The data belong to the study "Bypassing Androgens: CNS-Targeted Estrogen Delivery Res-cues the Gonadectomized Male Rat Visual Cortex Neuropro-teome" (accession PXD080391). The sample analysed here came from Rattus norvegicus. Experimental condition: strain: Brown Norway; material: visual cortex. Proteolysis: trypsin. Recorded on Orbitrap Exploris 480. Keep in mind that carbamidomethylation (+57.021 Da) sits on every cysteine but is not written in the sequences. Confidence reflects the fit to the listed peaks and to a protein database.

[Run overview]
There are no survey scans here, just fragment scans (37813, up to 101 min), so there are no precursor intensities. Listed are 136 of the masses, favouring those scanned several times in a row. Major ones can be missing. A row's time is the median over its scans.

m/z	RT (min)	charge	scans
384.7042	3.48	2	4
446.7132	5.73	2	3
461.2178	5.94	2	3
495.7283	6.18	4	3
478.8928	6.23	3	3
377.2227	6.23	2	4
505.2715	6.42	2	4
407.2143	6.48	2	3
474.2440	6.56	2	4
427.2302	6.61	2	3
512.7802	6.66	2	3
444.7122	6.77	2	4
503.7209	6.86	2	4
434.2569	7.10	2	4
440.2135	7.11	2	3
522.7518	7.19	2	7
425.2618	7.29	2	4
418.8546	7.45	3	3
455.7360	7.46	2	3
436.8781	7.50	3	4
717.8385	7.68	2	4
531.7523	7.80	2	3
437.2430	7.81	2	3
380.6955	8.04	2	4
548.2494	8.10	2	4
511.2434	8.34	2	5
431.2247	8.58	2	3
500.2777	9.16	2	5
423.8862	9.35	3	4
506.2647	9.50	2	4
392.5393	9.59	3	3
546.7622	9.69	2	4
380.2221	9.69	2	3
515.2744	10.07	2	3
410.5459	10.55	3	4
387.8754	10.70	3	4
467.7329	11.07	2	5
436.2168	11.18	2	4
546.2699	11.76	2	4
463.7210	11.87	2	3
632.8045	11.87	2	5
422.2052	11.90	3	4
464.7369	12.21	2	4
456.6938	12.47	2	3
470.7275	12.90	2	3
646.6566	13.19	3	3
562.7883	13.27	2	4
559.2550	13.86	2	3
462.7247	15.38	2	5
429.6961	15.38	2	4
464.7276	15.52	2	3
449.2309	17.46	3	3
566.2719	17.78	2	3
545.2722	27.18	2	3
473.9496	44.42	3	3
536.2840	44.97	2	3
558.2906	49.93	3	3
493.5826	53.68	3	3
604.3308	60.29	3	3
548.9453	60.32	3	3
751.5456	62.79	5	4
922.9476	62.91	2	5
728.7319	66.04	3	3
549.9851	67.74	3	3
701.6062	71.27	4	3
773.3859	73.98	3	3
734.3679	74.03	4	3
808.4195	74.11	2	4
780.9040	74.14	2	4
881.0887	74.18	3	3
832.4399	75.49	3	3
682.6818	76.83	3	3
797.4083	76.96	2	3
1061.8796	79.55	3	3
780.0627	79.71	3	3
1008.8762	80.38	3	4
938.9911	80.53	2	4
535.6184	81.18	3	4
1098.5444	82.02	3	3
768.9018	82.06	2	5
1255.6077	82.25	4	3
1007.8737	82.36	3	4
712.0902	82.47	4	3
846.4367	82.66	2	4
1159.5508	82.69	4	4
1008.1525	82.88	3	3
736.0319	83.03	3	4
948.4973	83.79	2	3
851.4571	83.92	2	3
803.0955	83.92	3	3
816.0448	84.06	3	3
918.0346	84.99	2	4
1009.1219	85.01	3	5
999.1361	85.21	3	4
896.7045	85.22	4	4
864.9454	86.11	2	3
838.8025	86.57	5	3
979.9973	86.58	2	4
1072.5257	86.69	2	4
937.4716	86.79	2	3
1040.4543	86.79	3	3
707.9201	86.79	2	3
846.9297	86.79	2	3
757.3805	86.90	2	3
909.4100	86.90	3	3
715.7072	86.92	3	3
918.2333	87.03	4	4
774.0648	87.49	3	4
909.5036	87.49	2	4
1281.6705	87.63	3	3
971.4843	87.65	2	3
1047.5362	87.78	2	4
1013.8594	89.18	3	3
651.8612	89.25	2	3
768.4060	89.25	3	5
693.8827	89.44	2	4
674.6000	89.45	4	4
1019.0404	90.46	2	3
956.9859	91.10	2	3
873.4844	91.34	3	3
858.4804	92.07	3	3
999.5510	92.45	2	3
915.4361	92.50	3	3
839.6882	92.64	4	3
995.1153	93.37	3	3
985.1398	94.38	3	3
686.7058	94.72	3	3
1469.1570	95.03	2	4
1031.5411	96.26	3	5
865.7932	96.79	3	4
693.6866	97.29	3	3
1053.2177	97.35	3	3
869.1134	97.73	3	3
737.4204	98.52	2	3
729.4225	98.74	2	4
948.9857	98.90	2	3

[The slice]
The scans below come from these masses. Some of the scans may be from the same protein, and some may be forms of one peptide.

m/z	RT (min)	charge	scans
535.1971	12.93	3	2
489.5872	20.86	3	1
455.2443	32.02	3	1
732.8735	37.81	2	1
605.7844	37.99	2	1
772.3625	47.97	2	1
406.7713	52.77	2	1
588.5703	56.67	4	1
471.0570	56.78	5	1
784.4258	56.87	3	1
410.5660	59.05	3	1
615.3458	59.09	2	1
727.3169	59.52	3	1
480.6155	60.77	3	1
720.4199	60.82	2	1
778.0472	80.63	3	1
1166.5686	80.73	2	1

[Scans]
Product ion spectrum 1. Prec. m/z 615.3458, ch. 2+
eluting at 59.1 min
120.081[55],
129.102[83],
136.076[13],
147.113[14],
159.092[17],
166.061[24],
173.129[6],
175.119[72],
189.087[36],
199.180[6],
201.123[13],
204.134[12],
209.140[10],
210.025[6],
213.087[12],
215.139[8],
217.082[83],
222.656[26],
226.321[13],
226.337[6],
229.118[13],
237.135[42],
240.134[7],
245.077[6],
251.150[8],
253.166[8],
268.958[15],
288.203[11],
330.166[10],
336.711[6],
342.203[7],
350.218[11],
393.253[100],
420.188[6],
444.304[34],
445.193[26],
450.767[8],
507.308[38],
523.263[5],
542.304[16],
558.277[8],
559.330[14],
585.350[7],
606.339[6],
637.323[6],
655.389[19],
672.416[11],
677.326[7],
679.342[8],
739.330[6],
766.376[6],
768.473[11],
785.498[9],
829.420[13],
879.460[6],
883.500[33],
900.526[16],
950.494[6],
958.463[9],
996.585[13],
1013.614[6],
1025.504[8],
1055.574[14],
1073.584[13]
Hits: {"SEIDLLDIRR": "98%"}
From: Annexin A3 (Anxa3, P14669)
Matched peaks:
175.119 → y1 +R
444.304 → y3 +IR
559.330 → y4 +D
672.416 → y5 +L
336.711 → y5++
785.498 → y6 +L
393.253 → y6++
900.526 → y7 +D
450.767 → y7++
1013.614 → y8 +I
507.308 → y8++
217.082 → b2 +SE
330.166 → b3 +I
445.193 → b4 +D
558.277 → b5 +L
1055.574 → b9
542.304 → y4-NH3
655.389 → y5-NH3
768.473 → y6-NH3
883.500 → y7-NH3
996.585 → y8-NH3
189.087 → a2
606.339 → prec-H2O++
201.123 → int. ID-CO
229.118 → int. ID
342.203 → int. IDL

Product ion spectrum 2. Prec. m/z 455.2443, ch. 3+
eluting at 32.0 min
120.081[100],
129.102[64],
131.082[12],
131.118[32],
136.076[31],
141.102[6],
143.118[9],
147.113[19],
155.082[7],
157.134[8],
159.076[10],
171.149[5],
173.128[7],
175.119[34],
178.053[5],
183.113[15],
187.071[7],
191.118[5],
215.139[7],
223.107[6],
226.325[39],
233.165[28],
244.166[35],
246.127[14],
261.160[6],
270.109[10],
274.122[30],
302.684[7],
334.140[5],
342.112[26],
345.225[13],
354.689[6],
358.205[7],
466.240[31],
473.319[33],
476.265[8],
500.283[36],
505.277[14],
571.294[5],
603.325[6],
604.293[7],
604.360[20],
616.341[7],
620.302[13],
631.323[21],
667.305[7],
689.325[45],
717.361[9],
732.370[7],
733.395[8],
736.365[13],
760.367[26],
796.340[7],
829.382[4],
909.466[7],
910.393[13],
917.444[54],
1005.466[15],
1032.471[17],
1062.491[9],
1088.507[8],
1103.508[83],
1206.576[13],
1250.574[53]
Hits: {"LRTEMEMGLRK": "90%"}
From: Hexokinase-1 (Hk1, P05708)
Matched peaks:
147.113 → y1 +K
473.319 → y4 +GLR
604.360 → y5 +M
302.684 → y5++
733.395 → y6 +E
500.283 → b4
631.323 → b5 +M
760.367 → b6 +E
129.102 → y1-H2O
603.325 → a5
732.370 → a6
Looks chimeric with: LFADAEEEQRR (3+), giving y1 175.119, b2 261.160, y5 717.361, y7 917.444, y8 1032.471, y9 1103.508, y10 1250.574

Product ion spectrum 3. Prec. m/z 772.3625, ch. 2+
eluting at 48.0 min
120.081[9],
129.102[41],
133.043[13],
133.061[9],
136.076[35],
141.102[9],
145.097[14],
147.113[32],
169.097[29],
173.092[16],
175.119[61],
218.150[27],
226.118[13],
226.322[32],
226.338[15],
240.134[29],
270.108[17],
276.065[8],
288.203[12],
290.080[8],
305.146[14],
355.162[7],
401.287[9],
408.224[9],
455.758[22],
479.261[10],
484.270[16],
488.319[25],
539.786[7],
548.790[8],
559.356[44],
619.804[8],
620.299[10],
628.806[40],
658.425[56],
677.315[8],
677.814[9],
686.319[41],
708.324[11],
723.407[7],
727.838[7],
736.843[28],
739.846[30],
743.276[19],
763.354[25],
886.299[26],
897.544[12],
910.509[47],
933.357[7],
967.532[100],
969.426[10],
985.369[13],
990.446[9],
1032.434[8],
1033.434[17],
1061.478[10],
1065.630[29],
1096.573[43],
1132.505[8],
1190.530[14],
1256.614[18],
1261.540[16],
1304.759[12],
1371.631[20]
Hits: {"ATDCEGHDVASLLR": "99%"}
From: Hexokinase-1 (Hk1, P05708)
Matched peaks:
175.119 → y1 +R
288.203 → y2 +L
401.287 → y3 +L
488.319 → y4 +S
559.356 → y5 +A
658.425 → y6 +V
910.509 → y8 +HD
455.758 → y8++
967.532 → y9 +G
484.270 → y9++
1096.573 → y10 +E
548.790 → y10++
1256.614 → y11 +C
628.806 → y11++
1371.631 → y12 +D
686.319 → y12++
736.843 → y13++ +T
173.092 → b2 +AT
886.299 → b8
985.369 → b9 +V
539.786 → y10-H2O++
619.804 → y11-H2O++
677.315 → y12-H2O++
727.838 → y13-H2O++
270.108 → b3-H2O
145.097 → a2
763.354 → prec-H2O++
276.065 → int. DC
290.080 → int. CE
133.043 → Imm-C(cam)
677.814 → y12-H2O++ iso1

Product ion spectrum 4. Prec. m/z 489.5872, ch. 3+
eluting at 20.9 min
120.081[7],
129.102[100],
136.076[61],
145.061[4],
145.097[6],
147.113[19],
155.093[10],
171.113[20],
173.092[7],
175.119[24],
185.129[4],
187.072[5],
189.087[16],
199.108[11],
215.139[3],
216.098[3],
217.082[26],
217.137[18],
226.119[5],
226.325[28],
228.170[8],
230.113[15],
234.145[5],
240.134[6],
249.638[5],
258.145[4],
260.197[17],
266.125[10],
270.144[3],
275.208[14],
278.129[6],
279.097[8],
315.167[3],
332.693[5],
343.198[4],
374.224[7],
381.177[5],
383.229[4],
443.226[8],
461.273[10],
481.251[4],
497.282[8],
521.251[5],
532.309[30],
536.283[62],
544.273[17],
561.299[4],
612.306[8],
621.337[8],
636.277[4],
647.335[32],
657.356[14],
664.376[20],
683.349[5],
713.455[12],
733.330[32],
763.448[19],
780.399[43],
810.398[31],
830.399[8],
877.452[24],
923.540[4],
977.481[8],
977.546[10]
Hits: {"KDAQTLYDAGEKK": "99%"}
From: Annexin A3 (Anxa3, P14669)
Matched peaks:
147.113 → y1 +K
275.208 → y2 +K
461.273 → y4 +GE
532.309 → y5 +A
647.335 → y6 +D
810.398 → y7 +Y
315.167 → b3 +KDA
443.226 → b4 +Q
544.273 → b5 +T
657.356 → b6 +L
129.102 → y1-H2O
258.145 → y5-NH3++
226.119 → b2-H2O
343.198 → int. QTL
136.076 → Imm-Y

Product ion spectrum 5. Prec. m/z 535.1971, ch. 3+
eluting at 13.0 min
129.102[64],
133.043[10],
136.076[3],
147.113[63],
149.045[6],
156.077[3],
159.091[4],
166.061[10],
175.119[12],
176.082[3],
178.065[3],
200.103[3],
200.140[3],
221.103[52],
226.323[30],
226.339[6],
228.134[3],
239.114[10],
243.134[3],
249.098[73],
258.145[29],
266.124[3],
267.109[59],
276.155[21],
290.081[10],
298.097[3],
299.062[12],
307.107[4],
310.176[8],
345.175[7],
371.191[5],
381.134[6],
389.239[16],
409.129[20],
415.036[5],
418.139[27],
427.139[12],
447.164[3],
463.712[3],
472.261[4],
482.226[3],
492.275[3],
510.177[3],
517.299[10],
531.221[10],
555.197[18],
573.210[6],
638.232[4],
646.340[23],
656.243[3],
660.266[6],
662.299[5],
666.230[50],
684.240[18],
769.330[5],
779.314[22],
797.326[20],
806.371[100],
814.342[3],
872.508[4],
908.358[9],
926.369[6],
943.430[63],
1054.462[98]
Hits: not identified

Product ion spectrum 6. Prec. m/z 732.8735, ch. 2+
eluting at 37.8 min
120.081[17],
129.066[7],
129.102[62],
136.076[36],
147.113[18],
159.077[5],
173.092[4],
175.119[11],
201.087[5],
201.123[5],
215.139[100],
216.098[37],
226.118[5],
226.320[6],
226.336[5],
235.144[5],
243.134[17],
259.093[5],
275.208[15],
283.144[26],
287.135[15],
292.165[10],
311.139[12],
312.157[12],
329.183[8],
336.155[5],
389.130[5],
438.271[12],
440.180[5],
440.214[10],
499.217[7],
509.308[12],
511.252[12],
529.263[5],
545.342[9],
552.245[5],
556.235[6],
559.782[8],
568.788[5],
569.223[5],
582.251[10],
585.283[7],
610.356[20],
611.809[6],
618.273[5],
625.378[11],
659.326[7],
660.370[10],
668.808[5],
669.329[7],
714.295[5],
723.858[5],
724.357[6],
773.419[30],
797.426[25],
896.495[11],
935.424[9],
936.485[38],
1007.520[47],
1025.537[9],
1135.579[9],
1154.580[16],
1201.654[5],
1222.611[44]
Hits: {"EISQAYYTAYKK": "99%"}
From: Annexin A3 (Anxa3, P14669)
Matched peaks:
147.113 → y1 +K
275.208 → y2 +K
438.271 → y3 +Y
509.308 → y4 +A
610.356 → y5 +T
773.419 → y6 +Y
936.485 → y7 +Y
1007.520 → y8 +A
1135.579 → y9 +Q
1222.611 → y10 +S
611.809 → y10++
243.134 → b2 +EI
529.263 → b5 +SQA
129.102 → y1-H2O
559.782 → y9-NH3++
312.157 → b3-H2O
440.214 → b4-H2O
511.252 → b5-H2O
215.139 → a2
724.357 → prec-NH3++
173.092 → int. TA
201.123 → int. IS
216.098 → int. SQ
287.135 → int. SQA
292.165 → int. YK
329.183 → int. ISQ
336.155 → int. YTA
499.217 → int. AYYT
136.076 → Imm-Y
Looks chimeric with: FYEEVHDLERK (2+), giving b2 311.139, b3 440.180, y4 545.342, b4 569.223, y5 660.370, y6 797.426, y7 896.495, y8 1025.537, y9 1154.580

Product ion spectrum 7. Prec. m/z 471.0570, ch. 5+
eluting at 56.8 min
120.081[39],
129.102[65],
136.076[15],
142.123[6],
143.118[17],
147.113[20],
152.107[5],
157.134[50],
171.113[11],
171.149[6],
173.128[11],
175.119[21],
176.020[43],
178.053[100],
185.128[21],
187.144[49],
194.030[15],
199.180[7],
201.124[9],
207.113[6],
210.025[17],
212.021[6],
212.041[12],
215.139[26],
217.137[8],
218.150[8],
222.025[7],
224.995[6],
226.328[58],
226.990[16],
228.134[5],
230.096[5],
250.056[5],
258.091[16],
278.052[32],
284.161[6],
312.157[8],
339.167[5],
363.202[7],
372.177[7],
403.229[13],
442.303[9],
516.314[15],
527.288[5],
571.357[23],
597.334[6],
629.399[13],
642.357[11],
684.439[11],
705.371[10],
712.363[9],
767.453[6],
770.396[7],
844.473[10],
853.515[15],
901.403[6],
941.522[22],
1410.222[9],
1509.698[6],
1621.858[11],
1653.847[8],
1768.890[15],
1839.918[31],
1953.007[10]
Hits: {"ALLTLADGGRDESLKVDEHLAK": "90%"}
From: Annexin A3 (Anxa3, P14669)
Matched peaks:
147.113 → y1 +K
218.150 → y2 +A
597.334 → y5 +EHL
712.363 → y6 +D
1653.847 → y15
1768.890 → y16 +D
1839.918 → y17 +A
1953.007 → y18 +L
185.128 → b2 +AL
129.102 → y1-H2O
201.124 → y2-NH3
157.134 → a2

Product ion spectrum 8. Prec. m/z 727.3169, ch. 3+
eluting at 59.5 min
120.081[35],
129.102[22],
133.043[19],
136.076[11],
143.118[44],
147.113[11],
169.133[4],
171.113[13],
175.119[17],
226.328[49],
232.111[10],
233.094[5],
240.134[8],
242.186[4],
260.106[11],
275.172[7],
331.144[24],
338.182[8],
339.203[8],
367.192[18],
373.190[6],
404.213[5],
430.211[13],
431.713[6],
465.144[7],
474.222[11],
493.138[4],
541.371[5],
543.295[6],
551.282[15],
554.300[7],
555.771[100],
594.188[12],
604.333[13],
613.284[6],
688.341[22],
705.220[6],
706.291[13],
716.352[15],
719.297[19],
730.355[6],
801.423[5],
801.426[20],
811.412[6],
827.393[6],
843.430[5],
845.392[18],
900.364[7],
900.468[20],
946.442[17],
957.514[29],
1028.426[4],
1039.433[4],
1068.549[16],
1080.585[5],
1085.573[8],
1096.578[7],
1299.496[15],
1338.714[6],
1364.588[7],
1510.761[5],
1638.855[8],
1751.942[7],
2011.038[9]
Hits: {"HYGCSLYSAIQSDTSGDYR": "90%"}
From: Annexin A3 (Anxa3, P14669)
Matched peaks:
175.119 → y1 +R
338.182 → y2 +Y
900.364 → y8
1028.426 → y9 +Q
1039.433 → b9
133.043 → Imm-C(cam)
136.076 → Imm-Y
Looks chimeric with: AVCVLKGDGPVQGVIHFEQK (3+), giving y1 147.113, b2 171.113, y2 275.172, b3 331.144, y3 404.213, b4 430.211, b5 543.295, y4 551.282, y5 688.341, y6 801.426, y8 957.514, y9 1085.573, b11 1096.578, y12 1338.714, y14 1510.761, y15 1638.855, y16 1751.942, y18 2011.038

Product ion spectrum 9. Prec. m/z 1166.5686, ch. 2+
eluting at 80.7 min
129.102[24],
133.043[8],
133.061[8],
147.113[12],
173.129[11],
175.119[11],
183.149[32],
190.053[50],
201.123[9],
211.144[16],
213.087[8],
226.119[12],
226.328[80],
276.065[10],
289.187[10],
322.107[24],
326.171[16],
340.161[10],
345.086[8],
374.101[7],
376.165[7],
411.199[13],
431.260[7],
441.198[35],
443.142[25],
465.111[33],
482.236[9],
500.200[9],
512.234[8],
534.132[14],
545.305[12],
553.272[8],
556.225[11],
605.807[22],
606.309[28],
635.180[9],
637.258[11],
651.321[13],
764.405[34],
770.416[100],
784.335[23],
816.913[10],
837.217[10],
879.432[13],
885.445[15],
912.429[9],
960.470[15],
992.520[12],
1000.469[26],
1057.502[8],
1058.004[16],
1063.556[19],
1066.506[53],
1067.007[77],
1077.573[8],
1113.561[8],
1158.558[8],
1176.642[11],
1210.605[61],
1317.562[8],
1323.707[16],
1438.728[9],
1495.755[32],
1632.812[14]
Hits: {"SIPDGTEHGDFLALDLGGTNFR": "99%"}
From: Hexokinase-1 (Hk1, P05708)
Matched peaks:
175.119 → y1 +R
651.321 → y6
764.405 → y7 +L
879.432 → y8 +D
992.520 → y9 +L
1063.556 → y10 +A
1176.642 → y11 +L
1323.707 → y12 +F
1438.728 → y13 +D
1495.755 → y14 +G
1632.812 → y15 +H
816.913 → y15++
960.470 → y18++ +GTE
1066.506 → y20++ +PD
201.123 → b2 +SI
1057.502 → y20-H2O++
173.129 → a2
326.171 → int. IPD
500.200 → int. PDGTE
637.258 → int. PDGTEH
1058.004 → y20-H2O++ iso1
1067.007 → y20++ iso1

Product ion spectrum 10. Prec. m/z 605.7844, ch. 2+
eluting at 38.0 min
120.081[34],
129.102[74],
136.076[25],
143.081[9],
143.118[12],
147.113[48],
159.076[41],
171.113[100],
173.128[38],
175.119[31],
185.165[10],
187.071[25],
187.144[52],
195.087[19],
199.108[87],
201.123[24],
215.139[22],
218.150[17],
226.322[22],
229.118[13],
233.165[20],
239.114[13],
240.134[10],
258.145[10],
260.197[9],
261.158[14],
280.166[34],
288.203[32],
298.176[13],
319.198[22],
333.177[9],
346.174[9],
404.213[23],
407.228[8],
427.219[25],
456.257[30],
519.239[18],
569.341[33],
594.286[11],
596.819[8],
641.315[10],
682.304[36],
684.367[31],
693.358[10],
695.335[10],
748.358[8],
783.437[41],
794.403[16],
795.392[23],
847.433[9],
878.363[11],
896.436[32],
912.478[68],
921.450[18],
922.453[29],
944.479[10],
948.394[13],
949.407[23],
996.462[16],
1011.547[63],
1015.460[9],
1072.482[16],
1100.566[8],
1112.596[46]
Hits: {"DAQTLYDAGEK": "99%"}
From: Annexin A3 (Anxa3, P14669)
Matched peaks:
147.113 → y1 +K
333.177 → y3 +GE
404.213 → y4 +A
519.239 → y5 +D
682.304 → y6 +Y
795.392 → y7 +L
896.436 → y8 +T
187.071 → b2 +DA
129.102 → y1-H2O
258.145 → y2-H2O
159.076 → a2
136.076 → Imm-Y

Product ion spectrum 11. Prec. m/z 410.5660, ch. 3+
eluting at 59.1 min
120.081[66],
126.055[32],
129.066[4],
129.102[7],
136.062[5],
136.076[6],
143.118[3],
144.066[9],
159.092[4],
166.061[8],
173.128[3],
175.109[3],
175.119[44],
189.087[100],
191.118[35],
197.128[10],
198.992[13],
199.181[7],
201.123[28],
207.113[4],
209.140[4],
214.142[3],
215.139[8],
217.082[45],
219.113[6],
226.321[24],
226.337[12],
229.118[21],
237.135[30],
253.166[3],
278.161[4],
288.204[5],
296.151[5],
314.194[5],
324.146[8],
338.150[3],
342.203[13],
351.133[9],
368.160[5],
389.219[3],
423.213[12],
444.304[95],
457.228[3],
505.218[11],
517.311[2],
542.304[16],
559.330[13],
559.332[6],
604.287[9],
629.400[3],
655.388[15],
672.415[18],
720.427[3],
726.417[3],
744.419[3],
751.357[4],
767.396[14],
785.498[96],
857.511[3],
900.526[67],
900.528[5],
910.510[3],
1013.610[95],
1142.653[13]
Same neutral mass as scan 1, at another charge and at about the same time. Recurring here: that scan's b2, y1, y3, y4, y5, y6, y7 and y8.
Hits: {"SEIDLLDIRR": "99%"}
From: Annexin A3 (Anxa3, P14669)
Matched peaks:
175.119 → y1 +R
444.304 → y3 +IR
559.330 → y4 +D
672.415 → y5 +L
785.498 → y6 +L
900.526 → y7 +D
1013.610 → y8 +I
1142.653 → y9 +E
217.082 → b2 +SE
314.194 → y2-NH3
214.142 → y3-NH3++
542.304 → y4-NH3
655.388 → y5-NH3
189.087 → a2
201.123 → int. ID-CO
229.118 → int. ID
342.203 → int. IDL
457.228 → int. DLLD

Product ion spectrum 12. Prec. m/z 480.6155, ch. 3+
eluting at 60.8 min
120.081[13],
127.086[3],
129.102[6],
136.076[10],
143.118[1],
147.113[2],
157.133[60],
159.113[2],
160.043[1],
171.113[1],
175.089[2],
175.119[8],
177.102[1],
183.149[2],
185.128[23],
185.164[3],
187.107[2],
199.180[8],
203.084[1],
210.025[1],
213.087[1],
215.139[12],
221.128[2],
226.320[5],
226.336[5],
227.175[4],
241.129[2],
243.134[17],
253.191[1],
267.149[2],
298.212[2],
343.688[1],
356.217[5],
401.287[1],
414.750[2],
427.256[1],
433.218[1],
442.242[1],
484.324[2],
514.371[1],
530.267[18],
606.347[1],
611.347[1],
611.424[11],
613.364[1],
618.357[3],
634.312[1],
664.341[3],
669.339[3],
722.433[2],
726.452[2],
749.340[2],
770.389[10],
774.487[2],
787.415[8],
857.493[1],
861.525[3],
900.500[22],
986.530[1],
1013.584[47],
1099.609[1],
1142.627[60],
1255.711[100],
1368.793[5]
Hits: {"ALLELLTRPGNSR": "99%"}
From: Centaurin alpha (Q63629)
Matched peaks:
175.119 → y1 +R
433.218 → y4 +GNS
530.267 → y5 +P
343.688 → y6++ +R
787.415 → y7 +T
900.500 → y8 +L
1013.584 → y9 +L
1142.627 → y10 +E
1255.711 → y11 +L
1368.793 → y12 +L
185.128 → b2 +AL
298.212 → b3 +L
427.256 → b4 +E
669.339 → y6-NH3
770.389 → y7-NH3
442.242 → y8-NH3++
157.133 → a2
199.180 → int. LL-CO
215.139 → int. LT
227.175 → int. LL
243.134 → int. LE
356.217 → int. LLE
484.324 → int. LLTR

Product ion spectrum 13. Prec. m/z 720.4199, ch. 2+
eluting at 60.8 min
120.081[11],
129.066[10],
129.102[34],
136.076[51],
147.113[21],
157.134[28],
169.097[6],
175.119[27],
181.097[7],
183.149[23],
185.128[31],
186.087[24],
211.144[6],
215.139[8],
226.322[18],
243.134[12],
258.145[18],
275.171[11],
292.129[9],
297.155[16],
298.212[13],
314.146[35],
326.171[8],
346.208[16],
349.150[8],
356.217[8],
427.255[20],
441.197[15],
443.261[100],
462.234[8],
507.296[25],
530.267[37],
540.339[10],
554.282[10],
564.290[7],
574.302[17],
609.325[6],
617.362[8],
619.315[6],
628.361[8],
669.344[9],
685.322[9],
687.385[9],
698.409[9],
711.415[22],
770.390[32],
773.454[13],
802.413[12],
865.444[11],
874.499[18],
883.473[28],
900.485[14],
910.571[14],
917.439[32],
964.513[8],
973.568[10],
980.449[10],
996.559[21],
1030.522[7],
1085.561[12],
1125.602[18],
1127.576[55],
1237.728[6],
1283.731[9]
Same neutral mass as scan 12, in a different charge state and at about the same time. Shared peaks include scan 12's b2, b3, b4, y1 and y5.
Hits: {"ALLELLTRPGNSR": "99%"}
From: Centaurin alpha (Q63629)
Matched peaks:
175.119 → y1 +R
530.267 → y5
507.296 → y9++
628.361 → y11++ +LE
185.128 → b2 +AL
298.212 → b3 +L
427.255 → b4 +E
540.339 → b5 +L
910.571 → b8 +LTR
669.344 → y6-NH3
770.390 → y7-NH3
883.473 → y8-NH3
996.559 → y9-NH3
1125.602 → y10-NH3
157.134 → a2
711.415 → prec-H2O++
356.217 → int. LLE

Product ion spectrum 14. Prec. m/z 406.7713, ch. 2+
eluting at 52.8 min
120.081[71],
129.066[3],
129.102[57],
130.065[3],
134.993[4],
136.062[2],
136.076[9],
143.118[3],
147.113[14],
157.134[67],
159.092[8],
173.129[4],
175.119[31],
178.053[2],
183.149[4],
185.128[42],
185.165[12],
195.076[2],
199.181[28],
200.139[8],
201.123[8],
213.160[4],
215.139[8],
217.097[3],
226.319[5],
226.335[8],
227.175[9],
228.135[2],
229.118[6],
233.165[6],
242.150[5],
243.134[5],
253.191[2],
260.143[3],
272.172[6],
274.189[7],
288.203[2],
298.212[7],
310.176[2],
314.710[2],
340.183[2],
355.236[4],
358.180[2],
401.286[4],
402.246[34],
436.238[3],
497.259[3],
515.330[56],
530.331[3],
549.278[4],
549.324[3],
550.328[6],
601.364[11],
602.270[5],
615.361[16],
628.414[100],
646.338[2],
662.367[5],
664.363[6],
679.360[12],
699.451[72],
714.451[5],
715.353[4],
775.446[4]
Hits: {"LALLQVR": "90%"}
From: Hexokinase-1 (Hk1, P05708) (or a close relative)
Matched peaks:
175.119 → y1 +R
274.189 → y2 +V
402.246 → y3 +Q
515.330 → y4 +L
628.414 → y5 +L
314.710 → y5++
699.451 → y6 +A
185.128 → b2 +LA
298.212 → b3 +L
157.134 → a2
199.181 → int. LL-CO
200.139 → int. QV-CO
227.175 → int. LL
228.135 → int. QV
242.150 → int. LQ
355.236 → int. LLQ

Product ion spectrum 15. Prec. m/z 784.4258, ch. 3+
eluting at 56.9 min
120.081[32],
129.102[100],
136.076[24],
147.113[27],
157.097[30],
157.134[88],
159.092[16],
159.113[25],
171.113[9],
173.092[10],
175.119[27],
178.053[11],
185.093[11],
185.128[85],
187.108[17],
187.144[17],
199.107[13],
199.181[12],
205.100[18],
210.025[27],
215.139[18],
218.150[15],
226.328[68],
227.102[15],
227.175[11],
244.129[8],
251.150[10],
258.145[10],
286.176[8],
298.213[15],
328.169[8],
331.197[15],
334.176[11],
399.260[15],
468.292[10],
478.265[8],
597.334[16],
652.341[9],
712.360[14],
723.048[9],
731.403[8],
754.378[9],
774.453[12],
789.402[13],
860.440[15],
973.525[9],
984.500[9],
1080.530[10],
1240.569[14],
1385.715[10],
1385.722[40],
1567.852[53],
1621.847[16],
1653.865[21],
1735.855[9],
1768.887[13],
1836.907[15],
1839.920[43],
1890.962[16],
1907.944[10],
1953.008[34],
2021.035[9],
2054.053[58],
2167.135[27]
Same neutral mass as scan 7, at another charge and at about the same time. The peaks in common include that scan's y1, y2, y5, y6, y15, y16, y17 and y18.
Hits: {"ALLTLADGGRDESLKVDEHLAK": "99%"}
From: Annexin A3 (Anxa3, P14669)
Matched peaks:
147.113 → y1 +K
218.150 → y2 +A
468.292 → y4 +HL
597.334 → y5 +E
712.360 → y6 +D
1653.865 → y15
1768.887 → y16 +D
1839.920 → y17 +A
1953.008 → y18 +L
2054.053 → y19 +T
2167.135 → y20 +L
723.048 → y20+++
185.128 → b2 +AL
298.213 → b3 +L
399.260 → b4 +T
2021.035 → b19
129.102 → y1-H2O
157.134 → a2
286.176 → int. TLA

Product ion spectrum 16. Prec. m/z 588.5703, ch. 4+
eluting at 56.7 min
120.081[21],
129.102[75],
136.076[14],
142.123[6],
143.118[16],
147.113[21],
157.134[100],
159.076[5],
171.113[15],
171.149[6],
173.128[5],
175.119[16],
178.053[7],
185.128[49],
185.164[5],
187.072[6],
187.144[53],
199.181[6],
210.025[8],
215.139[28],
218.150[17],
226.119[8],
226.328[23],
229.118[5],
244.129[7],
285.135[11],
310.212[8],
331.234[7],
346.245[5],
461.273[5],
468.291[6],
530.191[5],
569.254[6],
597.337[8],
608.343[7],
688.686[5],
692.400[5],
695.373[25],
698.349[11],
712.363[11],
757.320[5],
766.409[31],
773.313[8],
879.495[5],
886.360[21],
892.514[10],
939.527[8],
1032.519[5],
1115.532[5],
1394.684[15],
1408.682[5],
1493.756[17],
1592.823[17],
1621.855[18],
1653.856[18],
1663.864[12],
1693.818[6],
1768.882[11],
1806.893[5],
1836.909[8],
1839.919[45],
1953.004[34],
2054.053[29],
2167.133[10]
Same neutral mass as scan 7, at another charge and at about the same time. Recurring here: scan 7's y1, y2, y5, y6, y15, y16, y17 and y18.
Hits: {"ALLTLADGGRDESLKVDEHLAK": "99%"}
From: Annexin A3 (Anxa3, P14669)
Matched peaks:
147.113 → y1 +K
218.150 → y2 +A
331.234 → y3 +L
468.291 → y4 +H
597.337 → y5 +E
712.363 → y6 +D
939.527 → y8 +KV
1653.856 → y15
1768.882 → y16 +D
1839.919 → y17 +A
1953.004 → y18 +L
2054.053 → y19 +T
2167.133 → y20 +L
185.128 → b2 +AL
129.102 → y1-H2O
157.134 → a2

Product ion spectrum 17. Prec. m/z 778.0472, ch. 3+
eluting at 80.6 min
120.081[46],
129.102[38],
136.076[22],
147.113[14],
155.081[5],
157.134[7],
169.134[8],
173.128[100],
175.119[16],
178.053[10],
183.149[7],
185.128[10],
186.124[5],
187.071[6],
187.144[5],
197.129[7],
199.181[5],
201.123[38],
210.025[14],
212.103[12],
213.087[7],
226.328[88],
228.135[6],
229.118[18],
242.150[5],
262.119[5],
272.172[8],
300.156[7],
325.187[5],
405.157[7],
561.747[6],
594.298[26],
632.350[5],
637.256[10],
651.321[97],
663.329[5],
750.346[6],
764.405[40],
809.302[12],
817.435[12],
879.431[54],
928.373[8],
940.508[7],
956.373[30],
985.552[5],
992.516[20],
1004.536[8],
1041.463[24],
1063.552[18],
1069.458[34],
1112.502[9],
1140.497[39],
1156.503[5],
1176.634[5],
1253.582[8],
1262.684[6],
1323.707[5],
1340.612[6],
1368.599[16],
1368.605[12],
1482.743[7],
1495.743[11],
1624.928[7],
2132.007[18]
Same neutral mass as scan 9, in a different charge state and at about the same time. The peaks in common include that scan's y6, y7, y8, y9, y10, y11, y12 and y14.
Hits: {"SIPDGTEHGDFLALDLGGTNFR": "99%"}
From: Hexokinase-1 (Hk1, P05708)
Matched peaks:
175.119 → y1 +R
594.298 → y5
651.321 → y6 +G
764.405 → y7 +L
879.431 → y8 +D
992.516 → y9 +L
1063.552 → y10 +A
1176.634 → y11 +L
1323.707 → y12 +F
1495.743 → y14 +GD
2132.007 → y20
201.123 → b2 +SI
1340.612 → b13
173.128 → a2
157.134 → int. LA-CO
185.128 → int. LA
213.087 → int. PD
228.135 → int. LGG
229.118 → int. LD
262.119 → int. NF
300.156 → int. ALD
637.256 → int. PDGTEH
120.081 → Imm-F

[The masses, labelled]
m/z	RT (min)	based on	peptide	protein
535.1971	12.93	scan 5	unassigned	-
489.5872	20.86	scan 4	KDAQTLYDAGEKK	Anxa3
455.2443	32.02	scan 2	LRTEMEMGLRK	Hk1
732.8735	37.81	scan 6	EISQAYYTAYKK	Anxa3
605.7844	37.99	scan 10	DAQTLYDAGEK	Anxa3
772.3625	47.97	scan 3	ATDCEGHDVASLLR	Hk1
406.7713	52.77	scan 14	LALLQVR	Hk1 (or a close relative)
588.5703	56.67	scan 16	ALLTLADGGRDESLKVDEHLAK	Anxa3
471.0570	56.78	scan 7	ALLTLADGGRDESLKVDEHLAK	Anxa3
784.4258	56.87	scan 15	ALLTLADGGRDESLKVDEHLAK	Anxa3
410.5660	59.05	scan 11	SEIDLLDIRR	Anxa3
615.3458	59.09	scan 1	SEIDLLDIRR	Anxa3
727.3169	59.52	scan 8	HYGCSLYSAIQSDTSGDYR	Anxa3
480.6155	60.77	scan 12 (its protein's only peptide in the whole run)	ALLELLTRPGNSR	Centaurin alpha (Q63629) (rests on one peptide)
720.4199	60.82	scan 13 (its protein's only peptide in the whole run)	ALLELLTRPGNSR	Centaurin alpha (Q63629) (rests on one peptide)
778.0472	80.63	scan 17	SIPDGTEHGDFLALDLGGTNFR	Hk1
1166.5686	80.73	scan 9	SIPDGTEHGDFLALDLGGTNFR	Hk1

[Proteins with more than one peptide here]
- Scans 1, 4, 6, 7, 8, 10, 11, 15 and 16: 6 peptides of Annexin A3 (Anxa3, P14669). These scans cover residues 128-139, 156-190, 281-290 and 295-313 of its 324 residues.
- Scans 2, 3, 9, 14 and 17: 4 peptides of Hexokinase-1 (Hk1, P05708). These scans cover residues 491-501, 518-539, 625-638 and 795-801 of its 918 residues. 1 of the peptides could also come from a close relative.